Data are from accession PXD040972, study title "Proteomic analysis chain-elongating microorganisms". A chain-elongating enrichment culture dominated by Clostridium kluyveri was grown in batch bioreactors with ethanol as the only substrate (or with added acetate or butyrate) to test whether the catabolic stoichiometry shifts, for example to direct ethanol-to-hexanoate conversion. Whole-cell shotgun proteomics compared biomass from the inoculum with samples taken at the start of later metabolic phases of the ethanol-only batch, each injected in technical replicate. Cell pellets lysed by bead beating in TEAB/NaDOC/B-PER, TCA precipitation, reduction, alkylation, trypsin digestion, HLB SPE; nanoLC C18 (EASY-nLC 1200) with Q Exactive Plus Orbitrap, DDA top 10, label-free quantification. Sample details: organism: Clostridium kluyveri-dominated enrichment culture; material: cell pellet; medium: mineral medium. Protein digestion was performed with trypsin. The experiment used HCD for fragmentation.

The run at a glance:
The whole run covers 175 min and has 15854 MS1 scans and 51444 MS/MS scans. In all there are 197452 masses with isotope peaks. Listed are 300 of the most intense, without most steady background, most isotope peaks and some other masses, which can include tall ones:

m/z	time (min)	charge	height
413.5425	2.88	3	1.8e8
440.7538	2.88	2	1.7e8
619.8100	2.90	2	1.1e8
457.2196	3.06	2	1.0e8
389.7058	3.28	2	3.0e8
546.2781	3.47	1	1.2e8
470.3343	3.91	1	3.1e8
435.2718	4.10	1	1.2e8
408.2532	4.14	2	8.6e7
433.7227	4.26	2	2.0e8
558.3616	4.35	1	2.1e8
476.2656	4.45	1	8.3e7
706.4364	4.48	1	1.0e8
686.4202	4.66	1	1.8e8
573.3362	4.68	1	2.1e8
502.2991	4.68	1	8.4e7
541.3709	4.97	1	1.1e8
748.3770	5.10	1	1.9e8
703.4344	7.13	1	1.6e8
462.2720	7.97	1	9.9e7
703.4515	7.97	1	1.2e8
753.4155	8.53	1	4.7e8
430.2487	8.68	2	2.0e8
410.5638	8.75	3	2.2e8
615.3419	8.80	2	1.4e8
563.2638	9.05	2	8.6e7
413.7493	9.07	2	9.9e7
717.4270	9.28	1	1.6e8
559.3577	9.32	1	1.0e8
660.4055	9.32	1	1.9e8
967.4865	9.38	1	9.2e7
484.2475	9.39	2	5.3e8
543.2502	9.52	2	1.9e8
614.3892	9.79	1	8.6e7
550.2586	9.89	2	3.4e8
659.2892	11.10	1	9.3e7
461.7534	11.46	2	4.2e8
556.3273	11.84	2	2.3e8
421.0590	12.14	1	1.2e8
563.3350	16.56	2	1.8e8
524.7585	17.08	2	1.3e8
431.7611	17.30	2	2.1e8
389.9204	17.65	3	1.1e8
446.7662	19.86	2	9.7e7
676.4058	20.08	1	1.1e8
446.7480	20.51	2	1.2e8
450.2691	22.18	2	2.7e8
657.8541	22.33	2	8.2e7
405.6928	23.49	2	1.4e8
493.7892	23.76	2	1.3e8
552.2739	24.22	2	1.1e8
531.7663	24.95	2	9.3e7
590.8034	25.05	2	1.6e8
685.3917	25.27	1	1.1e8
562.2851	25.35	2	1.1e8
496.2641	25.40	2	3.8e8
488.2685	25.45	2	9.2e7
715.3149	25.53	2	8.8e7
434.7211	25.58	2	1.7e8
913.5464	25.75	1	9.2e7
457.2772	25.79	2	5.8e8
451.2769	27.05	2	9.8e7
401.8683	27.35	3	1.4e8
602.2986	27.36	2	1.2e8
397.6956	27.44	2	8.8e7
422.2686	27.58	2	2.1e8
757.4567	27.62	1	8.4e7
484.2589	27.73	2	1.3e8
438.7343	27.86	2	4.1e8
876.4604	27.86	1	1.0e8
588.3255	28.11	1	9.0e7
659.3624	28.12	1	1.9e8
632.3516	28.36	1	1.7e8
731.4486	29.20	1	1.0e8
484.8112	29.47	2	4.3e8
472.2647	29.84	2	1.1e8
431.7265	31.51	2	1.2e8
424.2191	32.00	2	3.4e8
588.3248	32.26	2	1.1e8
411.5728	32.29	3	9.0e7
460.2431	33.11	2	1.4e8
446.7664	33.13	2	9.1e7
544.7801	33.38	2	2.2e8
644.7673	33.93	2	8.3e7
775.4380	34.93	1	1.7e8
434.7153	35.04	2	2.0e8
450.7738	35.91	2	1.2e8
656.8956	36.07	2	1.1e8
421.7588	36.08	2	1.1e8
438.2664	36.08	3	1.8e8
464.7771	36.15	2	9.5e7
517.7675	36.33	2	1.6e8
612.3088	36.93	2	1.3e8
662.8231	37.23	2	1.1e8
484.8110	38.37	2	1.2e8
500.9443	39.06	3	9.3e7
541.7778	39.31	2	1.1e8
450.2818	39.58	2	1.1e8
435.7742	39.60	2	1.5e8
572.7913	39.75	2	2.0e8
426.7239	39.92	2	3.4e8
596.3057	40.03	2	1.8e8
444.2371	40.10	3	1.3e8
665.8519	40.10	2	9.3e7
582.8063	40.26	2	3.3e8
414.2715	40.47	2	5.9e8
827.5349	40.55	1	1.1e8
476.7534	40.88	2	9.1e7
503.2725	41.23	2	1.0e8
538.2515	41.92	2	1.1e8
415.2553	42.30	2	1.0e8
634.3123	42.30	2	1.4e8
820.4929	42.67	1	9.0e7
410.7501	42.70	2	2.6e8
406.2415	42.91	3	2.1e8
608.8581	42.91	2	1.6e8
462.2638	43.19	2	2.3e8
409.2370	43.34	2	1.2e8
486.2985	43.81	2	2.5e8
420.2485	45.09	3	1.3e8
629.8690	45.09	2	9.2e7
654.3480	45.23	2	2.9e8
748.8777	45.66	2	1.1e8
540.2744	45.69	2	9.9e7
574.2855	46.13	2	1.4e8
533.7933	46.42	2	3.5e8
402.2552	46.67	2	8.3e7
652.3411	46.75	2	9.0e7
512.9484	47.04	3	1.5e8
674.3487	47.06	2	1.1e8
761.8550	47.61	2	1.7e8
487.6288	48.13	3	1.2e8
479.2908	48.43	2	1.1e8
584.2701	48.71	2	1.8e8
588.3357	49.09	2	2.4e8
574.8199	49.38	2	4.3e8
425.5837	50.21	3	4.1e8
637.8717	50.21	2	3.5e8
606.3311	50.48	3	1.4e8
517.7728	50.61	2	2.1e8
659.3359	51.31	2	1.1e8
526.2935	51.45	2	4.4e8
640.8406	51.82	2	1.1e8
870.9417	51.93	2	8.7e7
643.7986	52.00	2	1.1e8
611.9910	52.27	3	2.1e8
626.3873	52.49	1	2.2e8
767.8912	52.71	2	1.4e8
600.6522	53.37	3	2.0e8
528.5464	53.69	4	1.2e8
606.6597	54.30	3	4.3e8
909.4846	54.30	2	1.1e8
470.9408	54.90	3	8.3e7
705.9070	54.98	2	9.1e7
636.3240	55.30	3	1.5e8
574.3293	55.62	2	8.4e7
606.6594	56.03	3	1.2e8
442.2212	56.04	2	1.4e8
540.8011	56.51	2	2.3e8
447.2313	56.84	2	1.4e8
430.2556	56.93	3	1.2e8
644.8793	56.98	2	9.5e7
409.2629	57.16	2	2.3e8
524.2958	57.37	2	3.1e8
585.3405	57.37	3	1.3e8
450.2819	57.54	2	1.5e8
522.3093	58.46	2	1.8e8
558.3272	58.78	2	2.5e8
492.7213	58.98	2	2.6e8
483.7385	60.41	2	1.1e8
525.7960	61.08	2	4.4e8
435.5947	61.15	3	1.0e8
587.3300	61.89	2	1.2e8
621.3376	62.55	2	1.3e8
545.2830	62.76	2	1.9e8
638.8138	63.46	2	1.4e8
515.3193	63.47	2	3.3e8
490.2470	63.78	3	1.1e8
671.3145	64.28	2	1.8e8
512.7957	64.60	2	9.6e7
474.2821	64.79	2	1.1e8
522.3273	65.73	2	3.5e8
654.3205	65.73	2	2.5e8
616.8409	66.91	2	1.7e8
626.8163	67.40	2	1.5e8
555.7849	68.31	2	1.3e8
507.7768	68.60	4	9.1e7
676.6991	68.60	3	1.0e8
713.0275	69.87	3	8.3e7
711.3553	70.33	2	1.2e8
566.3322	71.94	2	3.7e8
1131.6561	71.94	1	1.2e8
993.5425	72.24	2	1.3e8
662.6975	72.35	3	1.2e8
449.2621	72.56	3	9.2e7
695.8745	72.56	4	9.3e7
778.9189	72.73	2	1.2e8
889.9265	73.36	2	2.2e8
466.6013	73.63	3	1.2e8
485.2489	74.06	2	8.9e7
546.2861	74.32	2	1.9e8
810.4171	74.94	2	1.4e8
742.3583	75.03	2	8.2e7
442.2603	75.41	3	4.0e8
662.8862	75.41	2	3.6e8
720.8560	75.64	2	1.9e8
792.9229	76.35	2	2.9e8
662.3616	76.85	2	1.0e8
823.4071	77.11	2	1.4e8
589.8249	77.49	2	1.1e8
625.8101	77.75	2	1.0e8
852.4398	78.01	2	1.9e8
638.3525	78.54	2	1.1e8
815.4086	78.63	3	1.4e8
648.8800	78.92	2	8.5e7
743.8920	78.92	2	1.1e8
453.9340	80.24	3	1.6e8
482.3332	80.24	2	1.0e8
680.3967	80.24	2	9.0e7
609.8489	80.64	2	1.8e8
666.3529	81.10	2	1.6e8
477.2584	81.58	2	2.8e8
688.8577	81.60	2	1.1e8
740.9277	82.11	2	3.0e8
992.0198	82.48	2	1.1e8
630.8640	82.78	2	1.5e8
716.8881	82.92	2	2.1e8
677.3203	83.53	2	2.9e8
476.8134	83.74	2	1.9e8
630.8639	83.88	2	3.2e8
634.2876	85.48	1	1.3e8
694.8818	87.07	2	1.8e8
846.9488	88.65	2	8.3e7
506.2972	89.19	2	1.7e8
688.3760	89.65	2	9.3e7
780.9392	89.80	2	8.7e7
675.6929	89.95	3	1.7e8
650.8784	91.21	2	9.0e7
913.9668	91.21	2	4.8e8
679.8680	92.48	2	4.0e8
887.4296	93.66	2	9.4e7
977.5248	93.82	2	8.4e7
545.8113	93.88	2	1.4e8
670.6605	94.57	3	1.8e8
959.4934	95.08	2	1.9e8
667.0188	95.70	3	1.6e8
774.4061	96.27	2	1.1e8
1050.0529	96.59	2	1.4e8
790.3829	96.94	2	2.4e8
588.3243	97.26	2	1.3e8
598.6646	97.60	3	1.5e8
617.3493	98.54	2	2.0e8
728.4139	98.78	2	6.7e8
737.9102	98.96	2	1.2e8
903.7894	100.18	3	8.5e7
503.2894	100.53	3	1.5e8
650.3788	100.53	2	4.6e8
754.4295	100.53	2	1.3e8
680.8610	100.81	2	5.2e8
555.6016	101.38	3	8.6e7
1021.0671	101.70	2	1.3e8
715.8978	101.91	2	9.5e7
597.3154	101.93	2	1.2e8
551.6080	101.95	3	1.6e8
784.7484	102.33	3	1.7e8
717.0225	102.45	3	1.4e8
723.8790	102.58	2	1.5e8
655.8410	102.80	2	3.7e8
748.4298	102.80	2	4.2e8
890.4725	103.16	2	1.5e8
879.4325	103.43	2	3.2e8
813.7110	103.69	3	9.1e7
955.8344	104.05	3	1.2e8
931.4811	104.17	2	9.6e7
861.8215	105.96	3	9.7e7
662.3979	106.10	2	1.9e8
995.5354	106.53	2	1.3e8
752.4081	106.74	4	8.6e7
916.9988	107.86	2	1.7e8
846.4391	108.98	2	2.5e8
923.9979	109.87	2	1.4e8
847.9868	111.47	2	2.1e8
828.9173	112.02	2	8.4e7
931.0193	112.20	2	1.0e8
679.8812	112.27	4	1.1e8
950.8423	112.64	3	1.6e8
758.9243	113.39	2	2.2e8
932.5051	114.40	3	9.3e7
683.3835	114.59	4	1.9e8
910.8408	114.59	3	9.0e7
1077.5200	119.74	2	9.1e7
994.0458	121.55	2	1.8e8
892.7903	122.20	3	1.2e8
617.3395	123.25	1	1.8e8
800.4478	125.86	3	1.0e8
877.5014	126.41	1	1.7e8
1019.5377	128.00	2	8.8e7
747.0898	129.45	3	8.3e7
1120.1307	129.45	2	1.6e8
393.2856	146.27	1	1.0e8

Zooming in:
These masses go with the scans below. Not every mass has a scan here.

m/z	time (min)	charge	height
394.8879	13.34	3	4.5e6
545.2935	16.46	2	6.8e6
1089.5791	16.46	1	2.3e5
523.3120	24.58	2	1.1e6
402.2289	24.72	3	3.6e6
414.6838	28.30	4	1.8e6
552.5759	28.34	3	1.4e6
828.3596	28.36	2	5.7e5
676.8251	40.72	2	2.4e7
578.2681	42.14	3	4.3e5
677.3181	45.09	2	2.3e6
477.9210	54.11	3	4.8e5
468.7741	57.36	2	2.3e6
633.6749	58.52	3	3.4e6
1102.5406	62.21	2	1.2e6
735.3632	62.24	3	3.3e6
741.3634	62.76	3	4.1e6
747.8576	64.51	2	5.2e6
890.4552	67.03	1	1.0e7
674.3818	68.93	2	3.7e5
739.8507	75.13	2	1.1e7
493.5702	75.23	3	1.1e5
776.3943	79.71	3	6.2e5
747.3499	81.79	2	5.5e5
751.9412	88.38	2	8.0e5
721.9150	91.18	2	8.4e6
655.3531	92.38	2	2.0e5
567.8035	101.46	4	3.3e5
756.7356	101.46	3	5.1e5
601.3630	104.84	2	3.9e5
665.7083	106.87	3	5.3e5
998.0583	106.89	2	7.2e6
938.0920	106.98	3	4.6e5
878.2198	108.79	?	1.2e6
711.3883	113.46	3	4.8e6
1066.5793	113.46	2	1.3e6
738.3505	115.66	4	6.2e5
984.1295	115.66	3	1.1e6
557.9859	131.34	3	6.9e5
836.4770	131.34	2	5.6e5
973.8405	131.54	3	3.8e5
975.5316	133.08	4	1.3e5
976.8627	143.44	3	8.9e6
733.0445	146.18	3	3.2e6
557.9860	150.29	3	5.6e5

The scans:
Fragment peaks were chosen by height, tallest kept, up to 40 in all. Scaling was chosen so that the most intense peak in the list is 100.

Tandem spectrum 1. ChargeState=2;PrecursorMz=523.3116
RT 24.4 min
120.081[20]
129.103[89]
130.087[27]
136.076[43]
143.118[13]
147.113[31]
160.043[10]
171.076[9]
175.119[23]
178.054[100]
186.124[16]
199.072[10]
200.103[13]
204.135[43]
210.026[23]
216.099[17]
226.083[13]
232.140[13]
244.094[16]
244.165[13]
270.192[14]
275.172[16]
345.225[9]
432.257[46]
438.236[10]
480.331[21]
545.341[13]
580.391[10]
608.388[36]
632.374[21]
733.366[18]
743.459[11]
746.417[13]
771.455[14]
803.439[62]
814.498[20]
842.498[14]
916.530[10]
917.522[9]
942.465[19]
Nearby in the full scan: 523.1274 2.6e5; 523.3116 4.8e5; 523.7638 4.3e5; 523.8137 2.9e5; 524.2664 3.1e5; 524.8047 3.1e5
Identified fragments: 147.113 is y1 +K, 204.135 is y2 +G, 275.172 is y3 +A, 438.236 is y4 +Y, 270.192 is b2 +RI, 480.331 is b4 +PI, 608.388 is b5 +Q, 771.455 is b6 +Y, 842.498 is b7 +A, 129.103 is y1-H2O, 130.087 is y1-NH3, 186.124 is y2-H2O, 580.391 is a5, 743.459 is a6, 814.498 is a7, 136.076 is imm Y
Candidate sequences:
  RIPIQYAGK, probability 0.99

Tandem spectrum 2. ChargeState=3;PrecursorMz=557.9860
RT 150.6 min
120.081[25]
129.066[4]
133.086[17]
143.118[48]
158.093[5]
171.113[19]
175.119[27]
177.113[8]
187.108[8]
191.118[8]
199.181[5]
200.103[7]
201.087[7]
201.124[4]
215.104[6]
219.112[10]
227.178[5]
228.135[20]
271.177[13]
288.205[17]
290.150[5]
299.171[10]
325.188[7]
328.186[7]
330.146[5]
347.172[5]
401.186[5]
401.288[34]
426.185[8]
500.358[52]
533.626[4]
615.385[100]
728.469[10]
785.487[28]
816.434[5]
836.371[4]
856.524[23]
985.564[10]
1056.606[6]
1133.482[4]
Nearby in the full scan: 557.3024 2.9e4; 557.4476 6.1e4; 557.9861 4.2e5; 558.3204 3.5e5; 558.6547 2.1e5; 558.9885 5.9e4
Identified fragments: 175.119 is y1 +R, 288.205 is y2 +I, 401.288 is y3 +I, 500.358 is y4 +V, 615.385 is y5 +D, 728.469 is y6 +I, 785.487 is y7 +G, 856.524 is y8 +A, 985.564 is y9 +E, 1056.606 is y10 +A, 171.113 is b2 +GI, 816.434 is b8, 158.093 is y1-NH3, 271.177 is y2-NH3, 143.118 is a2, 129.066 is internal-AG, 187.108 is internal-DV-CO, 191.118 is internal-AF-CO, 199.181 is internal-II-CO, 200.103 is internal-QA, 201.087 is internal-AE, 215.104 is internal-DV, 219.112 is internal-AF, 227.178 is internal-II, 228.135 is internal-VQ, 290.150 is internal-AFA, 299.171 is internal-VQA, 328.186 is internal-IDV, 347.172 is internal-QAF, 120.081 is imm F
Candidate sequences:
  GIVQAFAEAGIDVIIR, probability 0.99

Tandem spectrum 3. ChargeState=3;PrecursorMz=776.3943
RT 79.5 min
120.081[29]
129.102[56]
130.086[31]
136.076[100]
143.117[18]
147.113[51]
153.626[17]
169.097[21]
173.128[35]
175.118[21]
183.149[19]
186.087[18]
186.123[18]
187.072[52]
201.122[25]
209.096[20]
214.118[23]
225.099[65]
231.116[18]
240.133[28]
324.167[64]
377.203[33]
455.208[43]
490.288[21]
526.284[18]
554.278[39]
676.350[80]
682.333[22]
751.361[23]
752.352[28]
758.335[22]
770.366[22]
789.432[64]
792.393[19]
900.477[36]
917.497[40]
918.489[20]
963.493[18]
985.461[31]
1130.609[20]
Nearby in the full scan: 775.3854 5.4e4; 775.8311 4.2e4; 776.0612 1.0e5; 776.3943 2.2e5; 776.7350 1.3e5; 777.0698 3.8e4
Identified fragments: 147.113 is y1 +K, 377.203 is y3 +TE, 490.288 is y4 +L, 676.350 is y6 +GE, 789.432 is y7 +L, 917.497 is y8 +Q, 225.099 is b2 +SH, 324.167 is b3 +V, 455.208 is b4 +M, 554.278 is b5 +V, 682.333 is b6 +Q, 129.102 is y1-H2O, 130.086 is y1-NH3, 900.477 is y8-NH3, 751.361 is b7-H2O, 526.284 is a5, 186.087 is internal-QG, 187.072 is internal-GE, 231.116 is internal-VM
Candidate sequences:
  SHVMVQSVQGENIQLGELTEK selected as M+1, probability 0.90
  SHVMVQSVQGEN(+0.98)IQLGELTEK, probability 0.05

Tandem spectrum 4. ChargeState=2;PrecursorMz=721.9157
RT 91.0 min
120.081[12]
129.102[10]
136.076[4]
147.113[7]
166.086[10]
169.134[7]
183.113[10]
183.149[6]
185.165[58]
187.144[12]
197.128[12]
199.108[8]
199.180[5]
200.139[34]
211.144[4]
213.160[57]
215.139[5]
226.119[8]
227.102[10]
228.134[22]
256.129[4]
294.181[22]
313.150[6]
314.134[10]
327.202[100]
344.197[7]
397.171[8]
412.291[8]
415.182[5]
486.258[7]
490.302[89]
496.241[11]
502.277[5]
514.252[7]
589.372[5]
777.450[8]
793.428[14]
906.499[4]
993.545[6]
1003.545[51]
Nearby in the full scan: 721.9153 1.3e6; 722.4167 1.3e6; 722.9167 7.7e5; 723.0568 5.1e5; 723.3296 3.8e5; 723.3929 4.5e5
Identified fragments: 147.113 is y1 +K, 294.181 is y2 +F, 490.302 is y4 +PV, 589.372 is y5 +V, 777.450 is y7 +ST, 906.499 is y8 +E, 1003.545 is y9 +P, 502.277 is y9(2+), 213.160 is b2 +VI, 327.202 is b3 +N, 129.102 is y1-H2O, 185.165 is a2, 169.134 is internal-VP-CO, 183.149 is internal-IP-CO, 197.128 is internal-VP, 199.108 is internal-PE-CO, 200.139 is internal-IN-CO, 211.144 is internal-IP, 227.102 is internal-PE, 228.134 is internal-IN, 314.134 is internal-PES, 344.197 is internal-PVF, 415.182 is internal-PEST, 514.252 is internal-PESTV, 120.081 is imm F
Candidate sequences:
  VINIPESTVPVFK, probability 0.99

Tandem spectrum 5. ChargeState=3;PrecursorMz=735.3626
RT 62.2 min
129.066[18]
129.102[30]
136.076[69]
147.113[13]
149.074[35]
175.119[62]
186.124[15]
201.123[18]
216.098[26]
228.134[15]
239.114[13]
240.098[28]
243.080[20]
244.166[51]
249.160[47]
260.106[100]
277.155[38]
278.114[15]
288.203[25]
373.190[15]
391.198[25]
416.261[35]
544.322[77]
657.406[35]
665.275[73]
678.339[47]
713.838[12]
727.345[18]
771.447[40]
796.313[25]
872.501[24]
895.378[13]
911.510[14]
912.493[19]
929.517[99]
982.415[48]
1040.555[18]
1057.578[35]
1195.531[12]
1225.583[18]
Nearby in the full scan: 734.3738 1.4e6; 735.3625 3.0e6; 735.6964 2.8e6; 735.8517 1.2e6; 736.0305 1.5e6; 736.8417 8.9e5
Identified fragments: 175.119 is y1 +R, 288.203 is y2 +L, 416.261 is y3 +Q, 544.322 is y4 +Q, 657.406 is y5 +I, 771.447 is y6 +N, 872.501 is y7 +T, 929.517 is y8 +G, 1057.578 is y9 +Q, 260.106 is b2 +MQ, 373.190 is b3 +I, 911.510 is y8-H2O, 912.493 is y8-NH3, 1040.555 is y9-NH3, 243.080 is b2-NH3, 216.098 is internal-NT, 228.134 is internal-IN
Candidate sequences:
  MQINTNTSEQQGTNIQQLR, probability 0.99

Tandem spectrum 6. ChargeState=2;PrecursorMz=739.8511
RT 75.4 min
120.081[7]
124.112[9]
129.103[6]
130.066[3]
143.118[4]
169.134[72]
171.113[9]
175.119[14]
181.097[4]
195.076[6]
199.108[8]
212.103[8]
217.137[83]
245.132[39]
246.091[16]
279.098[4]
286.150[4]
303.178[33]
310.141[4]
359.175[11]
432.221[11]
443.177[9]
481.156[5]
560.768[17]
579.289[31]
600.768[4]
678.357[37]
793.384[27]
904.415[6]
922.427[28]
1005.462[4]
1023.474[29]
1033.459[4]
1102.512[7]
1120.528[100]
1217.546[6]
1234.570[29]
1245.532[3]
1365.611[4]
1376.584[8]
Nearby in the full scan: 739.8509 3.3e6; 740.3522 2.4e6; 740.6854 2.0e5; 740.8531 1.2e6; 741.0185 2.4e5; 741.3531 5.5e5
Identified fragments: 175.119 is y1 +R, 303.178 is y2 +Q, 432.221 is y3 +E, 579.289 is y4 +F, 678.357 is y5 +V, 793.384 is y6 +D, 922.427 is y7 +E, 1023.474 is y8 +T, 1120.528 is y9 +P, 560.768 is y9(2+), 1234.570 is y10 +N, 1365.611 is y11 +M, 245.132 is b2 +IM, 359.175 is b3 +N, 286.150 is y2-NH3, 904.415 is y7-H2O, 1005.462 is y8-H2O, 1102.512 is y9-H2O, 1217.546 is y10-NH3, 217.137 is a2, 171.113 is internal-PT-CO, 181.097 is internal-PT-H2O, 199.108 is internal-PT, 212.103 is internal-NP, 246.091 is internal-MN, 443.177 is internal-PTED, 120.081 is imm F
Candidate sequences:
  IMNPTEDVFEQR, probability 0.99

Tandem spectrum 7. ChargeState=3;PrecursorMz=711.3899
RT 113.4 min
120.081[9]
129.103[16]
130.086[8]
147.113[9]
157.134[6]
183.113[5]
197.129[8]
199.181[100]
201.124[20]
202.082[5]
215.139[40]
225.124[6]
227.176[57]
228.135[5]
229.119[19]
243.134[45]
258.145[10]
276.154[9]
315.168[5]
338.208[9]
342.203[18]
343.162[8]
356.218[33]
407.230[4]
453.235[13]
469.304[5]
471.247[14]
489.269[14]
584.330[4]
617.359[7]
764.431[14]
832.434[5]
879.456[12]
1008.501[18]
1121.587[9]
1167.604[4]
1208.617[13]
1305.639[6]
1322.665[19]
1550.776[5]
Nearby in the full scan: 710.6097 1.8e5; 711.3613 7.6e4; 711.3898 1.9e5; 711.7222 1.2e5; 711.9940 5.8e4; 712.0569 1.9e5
Identified fragments: 147.113 is y1 +K, 276.154 is y2 +E, 489.269 is y4 +NV, 617.359 is y5 +K, 764.431 is y6 +F, 879.456 is y7 +D, 1008.501 is y8 +E, 1121.587 is y9 +L, 1208.617 is y10 +S, 1322.665 is y11 +N, 1550.776 is y13 +DI, 832.434 is y14(2+) +L, 227.176 is b2 +IL, 356.218 is b3 +E, 469.304 is b4 +L, 129.103 is y1-H2O, 130.086 is y1-NH3, 258.145 is y2-H2O, 1305.639 is y11-NH3, 338.208 is b3-H2O, 199.181 is a2, 183.113 is internal-SL-H2O, 201.124 is internal-SL, 202.082 is internal-NS, 215.139 is internal-LE-CO, 225.124 is internal-LE-H2O, 228.135 is internal-IN, 229.119 is internal-LD, 243.134 is internal-LE, 315.168 is internal-INS, 342.203 is internal-LLD, 343.162 is internal-DIN, 471.247 is internal-ELLD, 120.081 is imm F
Candidate sequences:
  ILELLDINSLEDFKNVEK, probability 0.99

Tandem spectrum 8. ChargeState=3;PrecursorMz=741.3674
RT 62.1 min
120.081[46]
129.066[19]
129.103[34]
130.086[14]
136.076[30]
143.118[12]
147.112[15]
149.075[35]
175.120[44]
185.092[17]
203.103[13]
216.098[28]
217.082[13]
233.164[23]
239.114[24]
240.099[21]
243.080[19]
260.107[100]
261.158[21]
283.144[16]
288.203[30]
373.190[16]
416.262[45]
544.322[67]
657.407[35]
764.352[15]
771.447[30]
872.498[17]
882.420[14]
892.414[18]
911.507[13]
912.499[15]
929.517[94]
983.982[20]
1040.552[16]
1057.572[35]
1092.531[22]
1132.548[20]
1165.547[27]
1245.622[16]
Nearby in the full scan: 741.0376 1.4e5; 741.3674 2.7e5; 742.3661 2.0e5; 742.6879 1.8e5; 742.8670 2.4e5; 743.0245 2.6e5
Identified fragments: 175.120 is y1 +R, 288.203 is y2 +L, 416.262 is y3 +Q, 544.322 is y4 +Q, 657.407 is y5 +I, 771.447 is y6 +N, 872.498 is y7 +T, 929.517 is y8 +G, 1057.572 is y9 +Q, 911.507 is y8-H2O, 912.499 is y8-NH3, 1040.552 is y9-NH3
Candidate sequences:
  M(+15.99)QINTNTSEQQGTNIQQLR selected as M+2, probability 0.95

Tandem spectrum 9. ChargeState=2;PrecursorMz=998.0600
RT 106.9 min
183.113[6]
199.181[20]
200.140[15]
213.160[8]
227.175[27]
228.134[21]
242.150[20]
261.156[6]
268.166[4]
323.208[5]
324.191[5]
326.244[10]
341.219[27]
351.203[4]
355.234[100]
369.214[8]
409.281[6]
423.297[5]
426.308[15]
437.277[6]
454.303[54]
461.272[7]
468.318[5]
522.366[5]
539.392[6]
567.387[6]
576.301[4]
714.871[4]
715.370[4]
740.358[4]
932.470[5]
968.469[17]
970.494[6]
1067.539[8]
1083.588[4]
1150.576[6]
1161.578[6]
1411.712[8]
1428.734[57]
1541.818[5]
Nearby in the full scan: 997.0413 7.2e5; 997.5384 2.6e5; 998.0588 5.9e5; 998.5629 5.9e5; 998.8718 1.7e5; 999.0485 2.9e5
Identified fragments: 261.156 is y2 +NK, 461.272 is y4 +SI, 576.301 is y5 +D, 932.470 is y8 +NEL, 1161.578 is y10 +TQ, 1428.734 is y13 +PGL, 714.871 is y13(2+), 1541.818 is y14 +I, 227.175 is b2 +LL, 355.234 is b3 +Q, 454.303 is b4 +V, 567.387 is b5 +I, 1411.712 is y13-NH3, 437.277 is b4-NH3, 199.181 is a2, 426.308 is a4, 539.392 is a5, 200.140 is internal-QV-CO, 213.160 is internal-VI, 228.134 is internal-QV, 242.150 is internal-LQ, 268.166 is internal-IPG, 341.219 is internal-LQV, 369.214 is internal-PGLT, 715.370 is y13(2+) 13C
Candidate sequences:
  LLQVIPGLTQNELDSINK, probability 0.99

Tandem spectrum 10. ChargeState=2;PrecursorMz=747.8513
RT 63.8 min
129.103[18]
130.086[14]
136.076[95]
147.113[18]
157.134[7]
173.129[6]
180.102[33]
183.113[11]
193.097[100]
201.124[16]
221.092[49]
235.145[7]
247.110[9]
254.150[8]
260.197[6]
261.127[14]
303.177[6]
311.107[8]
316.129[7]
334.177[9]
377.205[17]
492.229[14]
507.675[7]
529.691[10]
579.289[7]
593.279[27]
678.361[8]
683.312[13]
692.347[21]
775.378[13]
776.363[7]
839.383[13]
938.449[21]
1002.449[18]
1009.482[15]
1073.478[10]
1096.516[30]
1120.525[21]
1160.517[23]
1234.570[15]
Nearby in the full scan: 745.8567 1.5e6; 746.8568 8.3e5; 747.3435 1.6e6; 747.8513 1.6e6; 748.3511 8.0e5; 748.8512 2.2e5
Identified fragments: 147.113 is y1 +K, 377.205 is y3 +TE, 492.229 is y4 +D, 593.279 is y5 +T, 692.347 is y6 +V, 839.383 is y7 +M(+15.99), 1073.478 is y9 +AY, 1160.517 is y10 +S, 221.092 is b2 +GY, 334.177 is b3 +L, 129.103 is y1-H2O, 130.086 is y1-NH3, 938.449 is y8-CH4SO, 1009.482 is y9-CH4SO, 1096.516 is y10-CH4SO, 193.097 is a2, 173.129 is internal-LS-CO, 183.113 is internal-LS-H2O, 201.124 is internal-LS, 247.110 is internal-M(+15.99)V, 311.107 is internal-YM(+15.99), 136.076 is imm Y
Candidate sequences:
  GYLSAYM(+15.99)VTDTEK selected as M+1, probability 0.90

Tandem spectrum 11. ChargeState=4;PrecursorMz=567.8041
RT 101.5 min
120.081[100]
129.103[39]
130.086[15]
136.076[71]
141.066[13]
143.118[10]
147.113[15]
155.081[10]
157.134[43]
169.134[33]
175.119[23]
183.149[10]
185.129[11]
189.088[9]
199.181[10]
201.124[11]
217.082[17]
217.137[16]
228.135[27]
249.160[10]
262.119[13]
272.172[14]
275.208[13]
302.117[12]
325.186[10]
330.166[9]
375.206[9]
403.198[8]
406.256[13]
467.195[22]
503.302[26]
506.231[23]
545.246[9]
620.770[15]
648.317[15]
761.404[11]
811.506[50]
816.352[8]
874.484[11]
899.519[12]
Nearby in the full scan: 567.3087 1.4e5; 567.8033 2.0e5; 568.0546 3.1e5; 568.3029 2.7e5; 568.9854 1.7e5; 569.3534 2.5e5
Identified fragments: 147.113 is y1 +K, 275.208 is y2 +K, 503.302 is y4 +PM, 185.129 is b2 +AI, 129.103 is y1-H2O, 130.086 is y1-NH3, 157.134 is a2, 330.166 is internal-ITD, 120.081 is imm F, 136.076 is imm Y
Candidate sequences:
  AITDLFGLSEDKVNVYPMKK, probability 0.90

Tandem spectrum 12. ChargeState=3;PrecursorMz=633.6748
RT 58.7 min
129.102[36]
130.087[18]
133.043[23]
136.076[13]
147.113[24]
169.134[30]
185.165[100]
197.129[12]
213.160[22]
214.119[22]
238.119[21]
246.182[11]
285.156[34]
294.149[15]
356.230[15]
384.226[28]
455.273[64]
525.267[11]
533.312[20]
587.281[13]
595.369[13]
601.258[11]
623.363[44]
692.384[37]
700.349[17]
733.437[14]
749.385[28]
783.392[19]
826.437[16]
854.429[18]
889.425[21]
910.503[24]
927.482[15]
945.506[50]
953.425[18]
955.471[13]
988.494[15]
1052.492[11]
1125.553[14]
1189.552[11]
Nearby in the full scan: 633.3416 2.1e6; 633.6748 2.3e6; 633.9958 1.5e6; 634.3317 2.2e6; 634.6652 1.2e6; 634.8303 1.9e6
Identified fragments: 147.113 is y1 +K, 294.149 is y2 +M(+15.99), 953.425 is y9, 1052.492 is y10 +V, 1189.552 is y11 +H, 213.160 is b2 +LV, 129.102 is y1-H2O, 130.087 is y1-NH3, 889.425 is y9-CH4SO, 988.494 is y10-CH4SO, 1125.553 is y11-CH4SO, 185.165 is a2, 214.119 is internal-VGG, 285.156 is internal-GGVA
Candidate sequences:
  LVGGVAVIHVGAATETEM(+15.99)K selected as M+1, probability 0.90

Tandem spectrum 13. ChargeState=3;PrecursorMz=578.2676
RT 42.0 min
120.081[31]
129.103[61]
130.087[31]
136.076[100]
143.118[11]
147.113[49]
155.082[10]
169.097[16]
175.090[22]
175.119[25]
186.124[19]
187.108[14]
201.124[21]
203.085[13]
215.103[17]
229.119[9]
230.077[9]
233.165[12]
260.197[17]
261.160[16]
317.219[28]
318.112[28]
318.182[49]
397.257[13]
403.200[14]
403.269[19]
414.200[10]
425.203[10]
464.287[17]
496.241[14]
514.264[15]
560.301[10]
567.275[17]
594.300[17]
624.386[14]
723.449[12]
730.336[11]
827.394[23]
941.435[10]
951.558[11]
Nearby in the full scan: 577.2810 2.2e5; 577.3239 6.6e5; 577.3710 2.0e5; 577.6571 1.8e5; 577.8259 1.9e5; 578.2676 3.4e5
Identified fragments: 175.119 is y1 +R, 594.300 is y5, 136.076 is imm Y
Candidate sequences:
  EAYSSEDLDKNAAYR selected as M+1, probability 0.50

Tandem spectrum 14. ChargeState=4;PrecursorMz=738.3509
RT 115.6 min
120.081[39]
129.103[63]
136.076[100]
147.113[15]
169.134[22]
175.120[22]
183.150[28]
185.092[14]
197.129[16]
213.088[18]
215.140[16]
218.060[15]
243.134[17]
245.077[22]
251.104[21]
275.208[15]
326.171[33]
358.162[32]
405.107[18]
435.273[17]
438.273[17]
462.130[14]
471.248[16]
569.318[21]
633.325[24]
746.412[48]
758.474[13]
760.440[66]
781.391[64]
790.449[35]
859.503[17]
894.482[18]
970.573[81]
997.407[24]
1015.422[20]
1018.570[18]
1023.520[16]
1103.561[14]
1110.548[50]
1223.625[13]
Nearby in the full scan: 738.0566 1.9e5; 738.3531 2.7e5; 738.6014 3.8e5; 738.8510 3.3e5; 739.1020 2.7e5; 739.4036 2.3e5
Identified fragments: 147.113 is y1 +K, 275.208 is y2 +K, 438.273 is y3 +Y, 569.318 is y4 +M, 781.391 is y6 +PD, 894.482 is y7 +L, 1023.520 is y8 +E, 1110.548 is y9 +S, 1223.625 is y10 +I, 633.325 is b5, 746.412 is b6 +I, 859.503 is b7 +L, 1103.561 is b9 +ED, 129.103 is y1-H2O, 185.092 is internal-PD-CO, 213.088 is internal-PD, 215.140 is internal-EI-CO, 218.060 is internal-GC(+57.02), 243.134 is internal-EI, 245.077 is internal-DE, 326.171 is internal-LPD, 358.162 is internal-LDE, 405.107 is internal-C(+57.02)ED, 462.130 is internal-GC(+57.02)ED, 471.248 is internal-LDEI, 120.081 is imm F, 136.076 is imm Y
Candidate sequences:
  FKLDEILEDYGC(+57.02)EDISELPDMYKK, probability 0.99

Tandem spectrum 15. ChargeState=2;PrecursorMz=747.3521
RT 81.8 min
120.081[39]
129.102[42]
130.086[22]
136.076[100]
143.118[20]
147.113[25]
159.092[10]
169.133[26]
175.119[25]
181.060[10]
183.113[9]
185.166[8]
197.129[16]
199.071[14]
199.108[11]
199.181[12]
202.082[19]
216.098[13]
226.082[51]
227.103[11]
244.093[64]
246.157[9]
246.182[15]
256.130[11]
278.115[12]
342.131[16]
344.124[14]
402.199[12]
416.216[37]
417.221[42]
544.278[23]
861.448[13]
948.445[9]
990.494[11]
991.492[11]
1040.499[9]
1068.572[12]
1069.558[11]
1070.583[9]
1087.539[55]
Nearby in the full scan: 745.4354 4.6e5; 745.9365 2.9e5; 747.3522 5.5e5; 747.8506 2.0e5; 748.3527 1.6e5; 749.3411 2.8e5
Identified fragments: 147.113 is y1 +K, 246.182 is y2 +V, 861.448 is y7, 990.494 is y8 +E, 1087.539 is y9 +P, 544.278 is y9(2+), 244.093 is b2 +EN, 129.102 is y1-H2O, 130.086 is y1-NH3, 226.082 is b2-H2O, 216.098 is a2, 199.108 is internal-PE-CO, 202.082 is internal-NS, 227.103 is internal-PE, 278.115 is internal-NY, 342.131 is internal-PED, 136.076 is imm Y, 159.092 is imm W, 991.492 is y8 13C
Candidate sequences:
  ENYPEDWNSIVK, probability 0.90

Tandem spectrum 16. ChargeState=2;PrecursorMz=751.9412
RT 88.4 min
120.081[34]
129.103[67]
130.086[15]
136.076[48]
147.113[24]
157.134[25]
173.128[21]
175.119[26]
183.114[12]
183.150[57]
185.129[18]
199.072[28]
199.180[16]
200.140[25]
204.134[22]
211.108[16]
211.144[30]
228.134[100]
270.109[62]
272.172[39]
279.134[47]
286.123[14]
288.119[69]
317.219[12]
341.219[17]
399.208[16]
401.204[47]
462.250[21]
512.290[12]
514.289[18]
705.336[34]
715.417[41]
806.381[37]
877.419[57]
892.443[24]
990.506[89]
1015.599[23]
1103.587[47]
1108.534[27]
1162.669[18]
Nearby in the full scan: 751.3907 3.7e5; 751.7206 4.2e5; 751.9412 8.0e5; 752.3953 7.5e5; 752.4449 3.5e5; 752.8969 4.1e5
Identified fragments: 147.113 is y1 +K, 204.134 is y2 +G, 317.219 is y3 +I, 715.417 is y7, 1015.599 is y10 +TAK, 1162.669 is y11 +F, 228.134 is b2 +LN, 341.219 is b3 +I, 129.103 is y1-H2O, 130.086 is y1-NH3, 211.108 is b2-NH3, 200.140 is a2, 286.123 is internal-PGM, 399.208 is internal-PGMI, 512.290 is internal-PGMII, 120.081 is imm F
Candidate sequences:
  LNIFTAKPGMIIGK, probability 0.99
Likely also present: DTALILATGGEGMVR (2+, m/z 752.40): 175.119 is y1, 288.119 is b3, 401.204 is b4, 462.250 is y4, 514.289 is b5, 705.336 is y7, 806.381 is y8, 877.419 is y9, 990.506 is y10, 1103.587 is y11

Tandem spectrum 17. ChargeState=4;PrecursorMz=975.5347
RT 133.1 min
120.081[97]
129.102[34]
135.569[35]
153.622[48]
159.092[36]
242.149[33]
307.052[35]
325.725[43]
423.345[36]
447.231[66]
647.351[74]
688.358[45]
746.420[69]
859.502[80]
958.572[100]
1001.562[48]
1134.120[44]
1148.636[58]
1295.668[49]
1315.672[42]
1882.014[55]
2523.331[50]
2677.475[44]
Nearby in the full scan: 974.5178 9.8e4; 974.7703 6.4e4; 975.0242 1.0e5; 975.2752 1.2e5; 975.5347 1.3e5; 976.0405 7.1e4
Identified fragments: 447.231 is y5, 647.351 is y7 +VT, 746.420 is y8 +V, 859.502 is y9 +I, 958.572 is y10 +V, 1295.668 is b11-NH3, 242.149 is internal-AGI
Candidate sequences:
  KLDEKENIIQTEPM(+15.99)VAIDTVGAGINEIVIVVTGSGAR selected as M+3, probability 0.45
  KLDEKENIIQTEPM(+15.99)VAIDTVGAGIN(+0.98)EIVIVVTGSGAR selected as M+2, probability 0.05

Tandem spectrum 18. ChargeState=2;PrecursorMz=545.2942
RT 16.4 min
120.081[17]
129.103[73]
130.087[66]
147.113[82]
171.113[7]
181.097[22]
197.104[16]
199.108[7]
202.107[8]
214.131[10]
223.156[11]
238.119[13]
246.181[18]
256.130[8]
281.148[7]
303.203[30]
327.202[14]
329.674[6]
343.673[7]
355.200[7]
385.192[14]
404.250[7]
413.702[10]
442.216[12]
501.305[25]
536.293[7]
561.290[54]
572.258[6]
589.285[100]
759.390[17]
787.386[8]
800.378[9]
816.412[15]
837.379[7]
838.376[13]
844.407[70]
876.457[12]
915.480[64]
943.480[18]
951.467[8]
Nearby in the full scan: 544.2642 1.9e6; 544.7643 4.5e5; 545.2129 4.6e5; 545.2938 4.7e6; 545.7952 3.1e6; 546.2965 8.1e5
Identified fragments: 147.113 is y1 +K, 246.181 is y2 +V, 303.203 is y3 +G, 404.250 is y4 +T, 501.305 is y5 +P, 876.457 is y10, 214.131 is b2 +GR, 385.192 is b5 +GGG, 442.216 is b6 +G, 589.285 is b7 +F, 343.673 is b8(2+) +P, 787.386 is b9 +T, 844.407 is b10 +G, 943.480 is b11 +V, 129.103 is y1-H2O, 130.087 is y1-NH3, 197.104 is b2-NH3, 572.258 is b7-NH3, 413.702 is b10-H2O(2+), 561.290 is a7, 759.390 is a9, 816.412 is a10, 915.480 is a11, 536.293 is precursor-H2O(2+), 171.113 is internal-PT-CO, 181.097 is internal-PT-H2O, 199.108 is internal-PT, 238.119 is internal-PTG-H2O, 256.130 is internal-PTG, 355.200 is internal-PTGV, 120.081 is imm F
Candidate sequences:
  GRGGGGFPTGVK, probability 0.99

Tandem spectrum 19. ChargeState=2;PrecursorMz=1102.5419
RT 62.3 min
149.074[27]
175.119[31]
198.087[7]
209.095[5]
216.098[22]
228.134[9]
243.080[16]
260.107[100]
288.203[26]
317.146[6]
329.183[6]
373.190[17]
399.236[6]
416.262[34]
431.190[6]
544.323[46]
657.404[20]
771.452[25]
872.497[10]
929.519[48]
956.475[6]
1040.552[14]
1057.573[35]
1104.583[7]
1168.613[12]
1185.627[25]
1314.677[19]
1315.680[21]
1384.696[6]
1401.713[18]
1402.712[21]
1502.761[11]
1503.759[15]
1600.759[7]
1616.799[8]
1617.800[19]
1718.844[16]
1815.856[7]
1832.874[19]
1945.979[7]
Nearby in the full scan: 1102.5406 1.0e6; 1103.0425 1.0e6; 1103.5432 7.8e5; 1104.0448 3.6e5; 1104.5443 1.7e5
Same neutral mass as scan 5, at another charge and at about the same time. The peaks in common include scan 5's y2, y3, y4, y5, y6, y7, y8 and y9.
Identified fragments: 175.119 is y1 +R, 288.203 is y2 +L, 416.262 is y3 +Q, 544.323 is y4 +Q, 657.404 is y5 +I, 771.452 is y6 +N, 872.497 is y7 +T, 929.519 is y8 +G, 1057.573 is y9 +Q, 1185.627 is y10 +Q, 1314.677 is y11 +E, 1401.713 is y12 +S, 1502.761 is y13 +T, 1616.799 is y14 +N, 260.107 is b2 +MQ, 373.190 is b3 +I, 399.236 is y3-NH3, 1040.552 is y9-NH3, 1168.613 is y10-NH3, 1384.696 is y12-NH3, 243.080 is b2-NH3, 198.087 is internal-NT-H2O, 216.098 is internal-NT, 228.134 is internal-IN, 317.146 is internal-TNT, 329.183 is internal-INT, 431.190 is internal-NTNT, 1315.680 is y11 13C, 1402.712 is y12 13C, 1503.759 is y13 13C
Candidate sequences:
  MQINTNTSEQQGTNIQQLR, probability 0.99

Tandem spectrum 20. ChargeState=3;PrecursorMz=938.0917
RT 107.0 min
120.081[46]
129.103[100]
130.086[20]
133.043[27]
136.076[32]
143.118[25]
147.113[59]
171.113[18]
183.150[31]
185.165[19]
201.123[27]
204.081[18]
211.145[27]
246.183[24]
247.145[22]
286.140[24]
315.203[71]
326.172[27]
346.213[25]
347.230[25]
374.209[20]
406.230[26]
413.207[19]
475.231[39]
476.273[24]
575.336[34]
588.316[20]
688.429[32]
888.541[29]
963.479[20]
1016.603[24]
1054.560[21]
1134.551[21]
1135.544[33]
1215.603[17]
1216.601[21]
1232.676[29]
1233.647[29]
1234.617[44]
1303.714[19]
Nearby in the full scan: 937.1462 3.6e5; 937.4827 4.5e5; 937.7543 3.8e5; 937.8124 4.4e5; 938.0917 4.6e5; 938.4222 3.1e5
Identified fragments: 147.113 is y1 +K, 315.203 is y3 +PA, 475.231 is y4 +C(+57.02), 588.316 is y5 +I, 171.113 is b2 +GL, 129.103 is y1-H2O, 130.086 is y1-NH3, 201.123 is y2-NH3, 143.118 is a2, 326.172 is internal-PLD, 413.207 is internal-SPLD, 120.081 is imm F, 133.043 is imm C(cam)
Candidate sequences:
  GLNFTIAVSPLDC(+57.02)TGC(+57.02)GNC(+57.02)ADIC(+57.02)PAK selected as M+1, probability 0.40
  GLN(+0.98)FTIAVSPLDC(+57.02)TGC(+57.02)GNC(+57.02)ADIC(+57.02)PAK, probability 0.20

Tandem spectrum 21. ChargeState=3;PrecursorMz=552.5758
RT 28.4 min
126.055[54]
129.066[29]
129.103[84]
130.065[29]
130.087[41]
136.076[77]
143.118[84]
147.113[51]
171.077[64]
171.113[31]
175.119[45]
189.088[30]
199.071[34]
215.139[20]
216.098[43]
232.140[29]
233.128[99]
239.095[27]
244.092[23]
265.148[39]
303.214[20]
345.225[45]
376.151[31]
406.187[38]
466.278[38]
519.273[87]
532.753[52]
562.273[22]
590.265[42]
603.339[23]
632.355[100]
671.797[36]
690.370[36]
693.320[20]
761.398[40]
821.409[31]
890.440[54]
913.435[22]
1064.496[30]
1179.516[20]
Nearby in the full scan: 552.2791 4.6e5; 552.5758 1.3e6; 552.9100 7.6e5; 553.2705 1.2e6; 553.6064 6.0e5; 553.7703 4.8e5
Identified fragments: 147.113 is y1 +K, 303.214 is y2 +R, 466.278 is y3 +Y, 603.339 is y4 +H, 690.370 is y5 +S, 821.409 is y6 +M, 1064.496 is y9 +GGE, 532.753 is y9(2+), 1179.516 is y10 +D, 590.265 is y10(2+), 671.797 is y11(2+) +Y, 129.103 is y1-H2O, 130.087 is y1-NH3, 199.071 is b2-H2O, 189.088 is a2, 244.092 is internal-GGE, 376.151 is internal-PYD, 136.076 is imm Y
Candidate sequences:
  ESPYDGGEMSHYRK, probability 0.99

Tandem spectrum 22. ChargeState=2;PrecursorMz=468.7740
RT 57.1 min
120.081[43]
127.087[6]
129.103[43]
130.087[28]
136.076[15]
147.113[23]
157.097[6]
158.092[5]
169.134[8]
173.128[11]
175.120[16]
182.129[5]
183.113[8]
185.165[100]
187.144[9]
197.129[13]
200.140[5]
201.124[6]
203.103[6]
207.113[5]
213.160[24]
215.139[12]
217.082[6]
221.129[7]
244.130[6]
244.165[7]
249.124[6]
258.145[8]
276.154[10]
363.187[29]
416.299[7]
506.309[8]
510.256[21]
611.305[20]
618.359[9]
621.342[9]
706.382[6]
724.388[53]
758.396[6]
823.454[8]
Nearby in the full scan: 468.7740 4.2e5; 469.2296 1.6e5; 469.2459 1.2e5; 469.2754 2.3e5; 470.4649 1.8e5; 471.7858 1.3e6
Identified fragments: 147.113 is y1 +K, 416.299 is y3 +RL, 618.359 is y5 +SD, 129.103 is y1-H2O, 130.087 is y1-NH3, 120.081 is imm F
Candidate sequences:
  LFGSDRLK selected as M+1, probability 0.55

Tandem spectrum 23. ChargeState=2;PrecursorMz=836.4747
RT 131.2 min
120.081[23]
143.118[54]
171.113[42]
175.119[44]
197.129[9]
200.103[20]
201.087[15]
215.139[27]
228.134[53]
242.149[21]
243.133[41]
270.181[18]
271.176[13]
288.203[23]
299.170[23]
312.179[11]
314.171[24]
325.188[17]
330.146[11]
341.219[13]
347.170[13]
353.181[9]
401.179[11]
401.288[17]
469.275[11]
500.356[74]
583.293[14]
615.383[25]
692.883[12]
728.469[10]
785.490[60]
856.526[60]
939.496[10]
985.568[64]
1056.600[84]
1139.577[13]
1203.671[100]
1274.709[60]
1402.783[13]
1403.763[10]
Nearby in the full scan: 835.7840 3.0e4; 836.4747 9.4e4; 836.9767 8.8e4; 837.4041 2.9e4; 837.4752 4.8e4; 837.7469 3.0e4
Same neutral mass as scan 2, at another charge, but 19 min earlier. Recurring here: that scan's y3, y4, y5, y6, y7, y8, y9 and y10.
Identified fragments: 175.119 is y1 +R, 288.203 is y2 +I, 401.288 is y3 +I, 500.356 is y4 +V, 615.383 is y5 +D, 728.469 is y6 +I, 785.490 is y7 +G, 856.526 is y8 +A, 985.568 is y9 +E, 1056.600 is y10 +A, 1203.671 is y11 +F, 1274.709 is y12 +A, 171.113 is b2 +GI, 270.181 is b3 +V, 469.275 is b5 +QA, 271.176 is y2-NH3, 692.883 is y13-H2O(2+), 143.118 is a2, 200.103 is internal-QA, 201.087 is internal-AE, 228.134 is internal-VQ, 242.149 is internal-AGI, 299.170 is internal-VQA, 341.219 is internal-IVQ, 347.170 is internal-QAF, 120.081 is imm F
Candidate sequences:
  GIVQAFAEAGIDVIIR, probability 0.99

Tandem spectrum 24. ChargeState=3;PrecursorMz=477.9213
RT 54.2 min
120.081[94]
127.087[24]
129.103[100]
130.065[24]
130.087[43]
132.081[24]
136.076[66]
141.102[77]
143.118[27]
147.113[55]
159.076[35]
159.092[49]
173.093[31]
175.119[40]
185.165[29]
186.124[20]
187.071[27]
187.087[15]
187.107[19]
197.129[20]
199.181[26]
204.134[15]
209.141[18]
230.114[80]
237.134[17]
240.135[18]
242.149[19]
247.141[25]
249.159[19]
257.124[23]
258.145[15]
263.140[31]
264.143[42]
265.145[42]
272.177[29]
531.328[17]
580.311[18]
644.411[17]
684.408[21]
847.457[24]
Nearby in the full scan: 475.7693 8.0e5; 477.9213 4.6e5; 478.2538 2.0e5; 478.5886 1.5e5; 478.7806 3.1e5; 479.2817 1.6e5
Identified fragments: 147.113 is y1 +K, 847.457 is y7, 129.103 is y1-H2O, 130.087 is y1-NH3, 272.177 is a2, 159.092 is imm W
Candidate sequences:
  LWDAVTNEKLDK, probability 0.60

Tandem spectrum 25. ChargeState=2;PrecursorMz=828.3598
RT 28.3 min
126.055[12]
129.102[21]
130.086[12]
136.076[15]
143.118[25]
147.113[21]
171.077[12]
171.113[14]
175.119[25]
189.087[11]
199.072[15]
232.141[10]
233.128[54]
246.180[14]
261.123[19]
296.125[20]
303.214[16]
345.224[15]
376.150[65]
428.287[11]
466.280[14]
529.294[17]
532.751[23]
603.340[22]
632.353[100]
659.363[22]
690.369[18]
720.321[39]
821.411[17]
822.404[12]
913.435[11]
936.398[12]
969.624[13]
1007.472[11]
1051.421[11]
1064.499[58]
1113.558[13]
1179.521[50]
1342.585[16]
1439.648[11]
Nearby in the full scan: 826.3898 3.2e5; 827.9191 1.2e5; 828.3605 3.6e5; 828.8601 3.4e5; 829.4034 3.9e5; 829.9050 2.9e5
The same neutral mass as scan 21, at another charge and at about the same time. Shared peaks include that scan's y2, y3, y4, y5, y6, y9, y9(2+) and y10.
Identified fragments: 147.113 is y1 +K, 303.214 is y2 +R, 466.280 is y3 +Y, 603.340 is y4 +H, 690.369 is y5 +S, 821.411 is y6 +M, 1007.472 is y8 +GE, 1064.499 is y9 +G, 532.751 is y9(2+), 1179.521 is y10 +D, 1342.585 is y11 +Y, 1439.648 is y12 +P, 720.321 is y12(2+), 129.102 is y1-H2O, 130.086 is y1-NH3, 199.072 is b2-H2O, 296.125 is b3-H2O, 189.087 is a2, 233.128 is internal-PY-CO, 261.123 is internal-PY, 376.150 is internal-PYD, 136.076 is imm Y
Candidate sequences:
  ESPYDGGEMSHYRK, probability 0.99

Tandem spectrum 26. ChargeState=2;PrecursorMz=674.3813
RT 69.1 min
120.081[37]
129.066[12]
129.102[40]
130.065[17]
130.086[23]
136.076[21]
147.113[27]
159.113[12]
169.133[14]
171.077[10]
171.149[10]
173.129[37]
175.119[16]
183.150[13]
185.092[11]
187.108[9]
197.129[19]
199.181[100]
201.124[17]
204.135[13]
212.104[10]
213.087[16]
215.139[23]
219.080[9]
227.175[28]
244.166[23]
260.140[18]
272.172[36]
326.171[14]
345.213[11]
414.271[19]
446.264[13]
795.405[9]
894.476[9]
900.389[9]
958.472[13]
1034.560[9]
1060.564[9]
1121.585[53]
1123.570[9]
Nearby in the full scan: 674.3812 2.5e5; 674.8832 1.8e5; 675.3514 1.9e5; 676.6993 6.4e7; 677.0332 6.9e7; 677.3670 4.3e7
Identified fragments: 147.113 is y1 +K, 244.166 is y2 +P, 345.213 is y3 +T, 446.264 is y4 +T, 1034.560 is y10, 1121.585 is y11 +S, 227.175 is b2 +LI, 129.102 is y1-H2O, 130.086 is y1-NH3, 199.181 is a2
Candidate sequences:
  LISSGSMLITTPK, probability 0.95

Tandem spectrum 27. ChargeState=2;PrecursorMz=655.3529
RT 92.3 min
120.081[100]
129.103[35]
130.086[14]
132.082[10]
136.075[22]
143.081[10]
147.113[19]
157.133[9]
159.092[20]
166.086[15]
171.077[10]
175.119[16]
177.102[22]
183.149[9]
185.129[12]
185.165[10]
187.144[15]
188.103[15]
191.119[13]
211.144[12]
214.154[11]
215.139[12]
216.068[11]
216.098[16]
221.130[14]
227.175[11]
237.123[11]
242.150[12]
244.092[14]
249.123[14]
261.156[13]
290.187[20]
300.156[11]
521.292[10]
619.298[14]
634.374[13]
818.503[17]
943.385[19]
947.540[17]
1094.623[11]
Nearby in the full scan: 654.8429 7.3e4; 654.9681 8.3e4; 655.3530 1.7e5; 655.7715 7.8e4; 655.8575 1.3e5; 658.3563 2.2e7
Identified fragments: 147.113 is y1 +K, 521.292 is y5, 634.374 is y6 +L, 818.503 is y8 +AL, 947.540 is y9 +E, 1094.623 is y10 +F, 216.098 is b2 +NT, 129.103 is y1-H2O, 130.086 is y1-NH3, 188.103 is a2, 120.081 is imm F
Candidate sequences:
  NTFEALLSTSVK, probability 0.99

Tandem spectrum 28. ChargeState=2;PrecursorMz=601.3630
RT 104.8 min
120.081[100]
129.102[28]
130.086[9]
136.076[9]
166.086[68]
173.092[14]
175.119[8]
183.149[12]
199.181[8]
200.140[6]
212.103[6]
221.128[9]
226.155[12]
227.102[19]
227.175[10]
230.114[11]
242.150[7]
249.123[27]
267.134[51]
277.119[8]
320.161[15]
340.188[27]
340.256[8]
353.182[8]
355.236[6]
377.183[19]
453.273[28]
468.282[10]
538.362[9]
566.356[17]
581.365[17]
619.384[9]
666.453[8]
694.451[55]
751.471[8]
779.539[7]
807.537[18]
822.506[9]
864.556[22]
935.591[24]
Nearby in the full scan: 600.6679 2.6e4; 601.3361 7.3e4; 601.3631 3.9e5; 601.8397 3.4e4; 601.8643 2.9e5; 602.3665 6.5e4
Identified fragments: 166.086 is y1 +F, 267.134 is y2 +T, 226.155 is b2 +KP, 468.282 is b4 +EI, 581.365 is b5 +L, 694.451 is b6 +L, 807.537 is b7 +I, 864.556 is b8 +G, 935.591 is b9 +A, 249.123 is y2-H2O, 320.161 is y3-H2O, 377.183 is y4-H2O, 666.453 is a6, 779.539 is a7, 173.092 is internal-AT, 199.181 is internal-IL-CO, 212.103 is internal-GAT-H2O, 227.102 is internal-PE, 227.175 is internal-IL, 230.114 is internal-GAT, 242.150 is internal-IGA, 340.188 is internal-PEI, 355.236 is internal-LIGA, 453.273 is internal-PEIL, 566.356 is internal-PEILL, 120.081 is imm F
Candidate sequences:
  KPEILLIGATF, probability 0.99

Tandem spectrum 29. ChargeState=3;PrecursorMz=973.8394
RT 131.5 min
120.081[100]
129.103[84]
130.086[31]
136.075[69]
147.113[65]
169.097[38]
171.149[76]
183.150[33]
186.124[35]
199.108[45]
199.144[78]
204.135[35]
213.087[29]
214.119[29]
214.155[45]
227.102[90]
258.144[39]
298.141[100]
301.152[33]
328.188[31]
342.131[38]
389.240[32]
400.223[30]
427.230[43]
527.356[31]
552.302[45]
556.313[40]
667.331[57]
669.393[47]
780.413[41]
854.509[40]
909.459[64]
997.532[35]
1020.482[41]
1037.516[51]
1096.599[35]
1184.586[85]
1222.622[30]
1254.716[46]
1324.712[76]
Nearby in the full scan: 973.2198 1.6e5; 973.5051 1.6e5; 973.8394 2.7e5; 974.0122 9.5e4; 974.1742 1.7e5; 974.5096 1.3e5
Identified fragments: 147.113 is y1 +K, 389.240 is y3 +LE, 552.302 is y4 +Y, 667.331 is y5 +D, 780.413 is y6 +I, 909.459 is y7 +E, 1037.516 is y8 +Q, 1184.586 is y9 +F, 556.313 is b5, 669.393 is b6 +I, 997.532 is b10, 1096.599 is b11 +V, 1324.712 is b13 +LD, 129.103 is y1-H2O, 130.086 is y1-NH3, 258.144 is y2-H2O, 1020.482 is y8-NH3, 227.102 is b2-NH3, 171.149 is internal-VV-CO, 186.124 is internal-VN-CO, 199.144 is internal-VV, 213.087 is internal-DP, 214.119 is internal-VN, 298.141 is internal-PEA, 328.188 is internal-VLD, 342.131 is internal-DPE, 120.081 is imm F, 136.075 is imm Y
Candidate sequences:
  DKVNVIGN(+0.98)GVVLDPEALFQEIDYLEK selected as M+1, probability 0.90

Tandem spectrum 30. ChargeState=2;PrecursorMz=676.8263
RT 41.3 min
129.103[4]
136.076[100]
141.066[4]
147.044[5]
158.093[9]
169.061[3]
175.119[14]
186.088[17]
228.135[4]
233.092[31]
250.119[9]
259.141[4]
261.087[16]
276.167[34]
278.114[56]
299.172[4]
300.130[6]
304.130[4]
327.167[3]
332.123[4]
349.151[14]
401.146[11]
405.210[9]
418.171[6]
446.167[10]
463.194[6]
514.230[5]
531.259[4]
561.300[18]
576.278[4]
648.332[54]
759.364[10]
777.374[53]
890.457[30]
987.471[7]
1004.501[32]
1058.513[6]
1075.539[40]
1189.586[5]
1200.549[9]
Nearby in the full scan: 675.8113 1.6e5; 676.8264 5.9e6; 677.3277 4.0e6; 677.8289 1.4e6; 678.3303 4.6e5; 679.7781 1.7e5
Identified fragments: 175.119 is y1 +R, 276.167 is y2 +T, 405.210 is y3 +E, 561.300 is y5 +GV, 648.332 is y6 +S, 777.374 is y7 +E, 890.457 is y8 +L, 1004.501 is y9 +N, 1075.539 is y10 +A, 1189.586 is y11 +N, 278.114 is b2 +YN, 349.151 is b3 +A, 463.194 is b4 +N, 576.278 is b5 +L, 158.093 is y1-NH3, 259.141 is y2-NH3, 759.364 is y7-H2O, 987.471 is y9-NH3, 1058.513 is y10-NH3, 261.087 is b2-NH3, 332.123 is b3-NH3, 446.167 is b4-NH3, 250.119 is a2, 186.088 is internal-NA, 228.135 is internal-NL, 299.172 is internal-ANL, 300.130 is internal-NAN, 136.076 is imm Y
Candidate sequences:
  YNANLESGVETR, probability 0.99

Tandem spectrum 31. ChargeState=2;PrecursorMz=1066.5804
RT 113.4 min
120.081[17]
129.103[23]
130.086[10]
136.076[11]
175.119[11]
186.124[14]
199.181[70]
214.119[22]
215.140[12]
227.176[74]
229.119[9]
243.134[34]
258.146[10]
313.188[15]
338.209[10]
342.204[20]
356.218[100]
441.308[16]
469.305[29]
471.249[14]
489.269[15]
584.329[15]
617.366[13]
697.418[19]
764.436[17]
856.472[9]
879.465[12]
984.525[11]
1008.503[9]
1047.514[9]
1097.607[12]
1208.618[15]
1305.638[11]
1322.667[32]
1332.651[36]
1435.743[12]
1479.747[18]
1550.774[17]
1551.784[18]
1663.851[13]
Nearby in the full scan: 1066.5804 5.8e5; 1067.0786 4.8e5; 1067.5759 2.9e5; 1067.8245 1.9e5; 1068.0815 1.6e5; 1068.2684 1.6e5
The same neutral mass as scan 7, in a different charge state and at about the same time. Recurring here: scan 7's y4, y5, y6, y7, y8, y10, y11 and y13.
Identified fragments: 489.269 is y4, 617.366 is y5 +K, 764.436 is y6 +F, 879.465 is y7 +D, 1008.503 is y8 +E, 1208.618 is y10 +SL, 1322.667 is y11 +N, 1435.743 is y12 +I, 1550.774 is y13 +D, 1663.851 is y14 +L, 227.176 is b2 +IL, 356.218 is b3 +E, 469.305 is b4 +L, 697.418 is b6 +LD, 129.103 is y1-H2O, 130.086 is y1-NH3, 258.146 is y2-H2O, 471.249 is y4-H2O, 1305.638 is y11-NH3, 338.209 is b3-H2O, 984.525 is b17-H2O(2+), 199.181 is a2, 441.308 is a4, 186.124 is internal-NV-CO, 214.119 is internal-NV, 215.140 is internal-LE-CO, 229.119 is internal-LD, 243.134 is internal-LE, 342.204 is internal-LLD, 120.081 is imm F, 1551.784 is y13 13C
Candidate sequences:
  ILELLDINSLEDFKNVEK, probability 0.99

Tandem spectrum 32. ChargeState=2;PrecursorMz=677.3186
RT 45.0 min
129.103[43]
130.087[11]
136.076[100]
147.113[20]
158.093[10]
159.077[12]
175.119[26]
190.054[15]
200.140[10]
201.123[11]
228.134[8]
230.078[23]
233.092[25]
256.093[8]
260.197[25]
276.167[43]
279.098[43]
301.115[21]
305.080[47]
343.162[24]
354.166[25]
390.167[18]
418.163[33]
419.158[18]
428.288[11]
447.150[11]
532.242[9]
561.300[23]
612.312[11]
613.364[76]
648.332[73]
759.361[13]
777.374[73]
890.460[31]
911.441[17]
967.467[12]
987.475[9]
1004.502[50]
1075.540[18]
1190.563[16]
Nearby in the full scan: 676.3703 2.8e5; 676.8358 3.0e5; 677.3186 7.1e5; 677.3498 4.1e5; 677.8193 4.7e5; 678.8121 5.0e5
Compared with scan 30, the neutral mass is about 0.98 Da heavier. The peaks in common include that scan's y1, y2, y5, y6, y7, y8, y9 and y10. Moved by the same mass: that scan's b2 to 279.098, y11 to 1190.563.
Identified fragments: 175.119 is y1 +R, 276.167 is y2 +T, 561.300 is y5 +GVE, 648.332 is y6 +S, 777.374 is y7 +E, 890.460 is y8 +L, 1004.502 is y9 +N, 1075.540 is y10 +A, 1190.563 is y11 +N(+0.98), 279.098 is b2 +YN(+0.98), 158.093 is y1-NH3, 759.361 is y7-H2O, 987.475 is y9-NH3, 447.150 is b4-NH3, 200.140 is internal-NL-CO, 228.134 is internal-NL, 301.115 is internal-N(+0.98)AN, 136.076 is imm Y
Candidate sequences:
  YN(+0.98)ANLESGVETR, probability 0.99

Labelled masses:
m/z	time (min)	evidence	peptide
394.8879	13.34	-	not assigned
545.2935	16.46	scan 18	GRGGGGFPTGVK
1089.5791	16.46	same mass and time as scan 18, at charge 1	GRGGGGFPTGVK
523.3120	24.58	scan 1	RIPIQYAGK
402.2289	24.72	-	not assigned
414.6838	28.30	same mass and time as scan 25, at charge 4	ESPYDGGEMSHYRK
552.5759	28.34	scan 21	ESPYDGGEMSHYRK
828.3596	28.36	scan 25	ESPYDGGEMSHYRK
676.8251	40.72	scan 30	YNANLESGVETR
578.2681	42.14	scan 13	EAYSSEDLDKNAAYR selected as M+1 (only a guess)
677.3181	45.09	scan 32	YN(+0.98)ANLESGVETR
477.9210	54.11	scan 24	LWDAVTNEKLDK (uncertain)
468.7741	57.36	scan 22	LFGSDRLK selected as M+1 (uncertain)
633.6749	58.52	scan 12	LVGGVAVIHVGAATETEM(+15.99)K selected as M+1
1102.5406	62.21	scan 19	MQINTNTSEQQGTNIQQLR
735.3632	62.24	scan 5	MQINTNTSEQQGTNIQQLR
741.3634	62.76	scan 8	M(+15.99)QINTNTSEQQGTNIQQLR selected as M+2
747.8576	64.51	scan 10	GYLSAYM(+15.99)VTDTEK selected as M+1
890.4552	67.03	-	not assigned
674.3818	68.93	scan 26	LISSGSMLITTPK
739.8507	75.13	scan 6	IMNPTEDVFEQR
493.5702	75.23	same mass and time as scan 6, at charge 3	IMNPTEDVFEQR
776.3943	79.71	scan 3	SHVMVQSVQGENIQLGELTEK selected as M+1
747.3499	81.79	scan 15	ENYPEDWNSIVK
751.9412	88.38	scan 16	LNIFTAKPGMIIGK
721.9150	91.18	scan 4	VINIPESTVPVFK
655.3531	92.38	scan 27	NTFEALLSTSVK
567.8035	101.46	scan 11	AITDLFGLSEDKVNVYPMKK
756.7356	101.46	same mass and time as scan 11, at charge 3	AITDLFGLSEDKVNVYPMKK
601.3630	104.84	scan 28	KPEILLIGATF
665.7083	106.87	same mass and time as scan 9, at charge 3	LLQVIPGLTQNELDSINK
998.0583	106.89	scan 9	LLQVIPGLTQNELDSINK
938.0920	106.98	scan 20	GLNFTIAVSPLDC(+57.02)TGC(+57.02)GNC(+57.02)ADIC(+57.02)PAK selected as M+1 (only a guess)
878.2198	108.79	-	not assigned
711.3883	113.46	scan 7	ILELLDINSLEDFKNVEK
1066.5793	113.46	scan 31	ILELLDINSLEDFKNVEK
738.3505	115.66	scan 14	FKLDEILEDYGC(+57.02)EDISELPDMYKK
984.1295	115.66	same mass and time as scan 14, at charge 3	FKLDEILEDYGC(+57.02)EDISELPDMYKK
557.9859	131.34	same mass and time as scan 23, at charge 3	GIVQAFAEAGIDVIIR
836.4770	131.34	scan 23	GIVQAFAEAGIDVIIR
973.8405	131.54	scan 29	DKVNVIGN(+0.98)GVVLDPEALFQEIDYLEK selected as M+1
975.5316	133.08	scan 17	KLDEKENIIQTEPM(+15.99)VAIDTVGAGINEIVIVVTGSGAR selected as M+3 (only a guess)
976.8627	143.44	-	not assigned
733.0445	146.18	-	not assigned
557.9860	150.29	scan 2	GIVQAFAEAGIDVIIR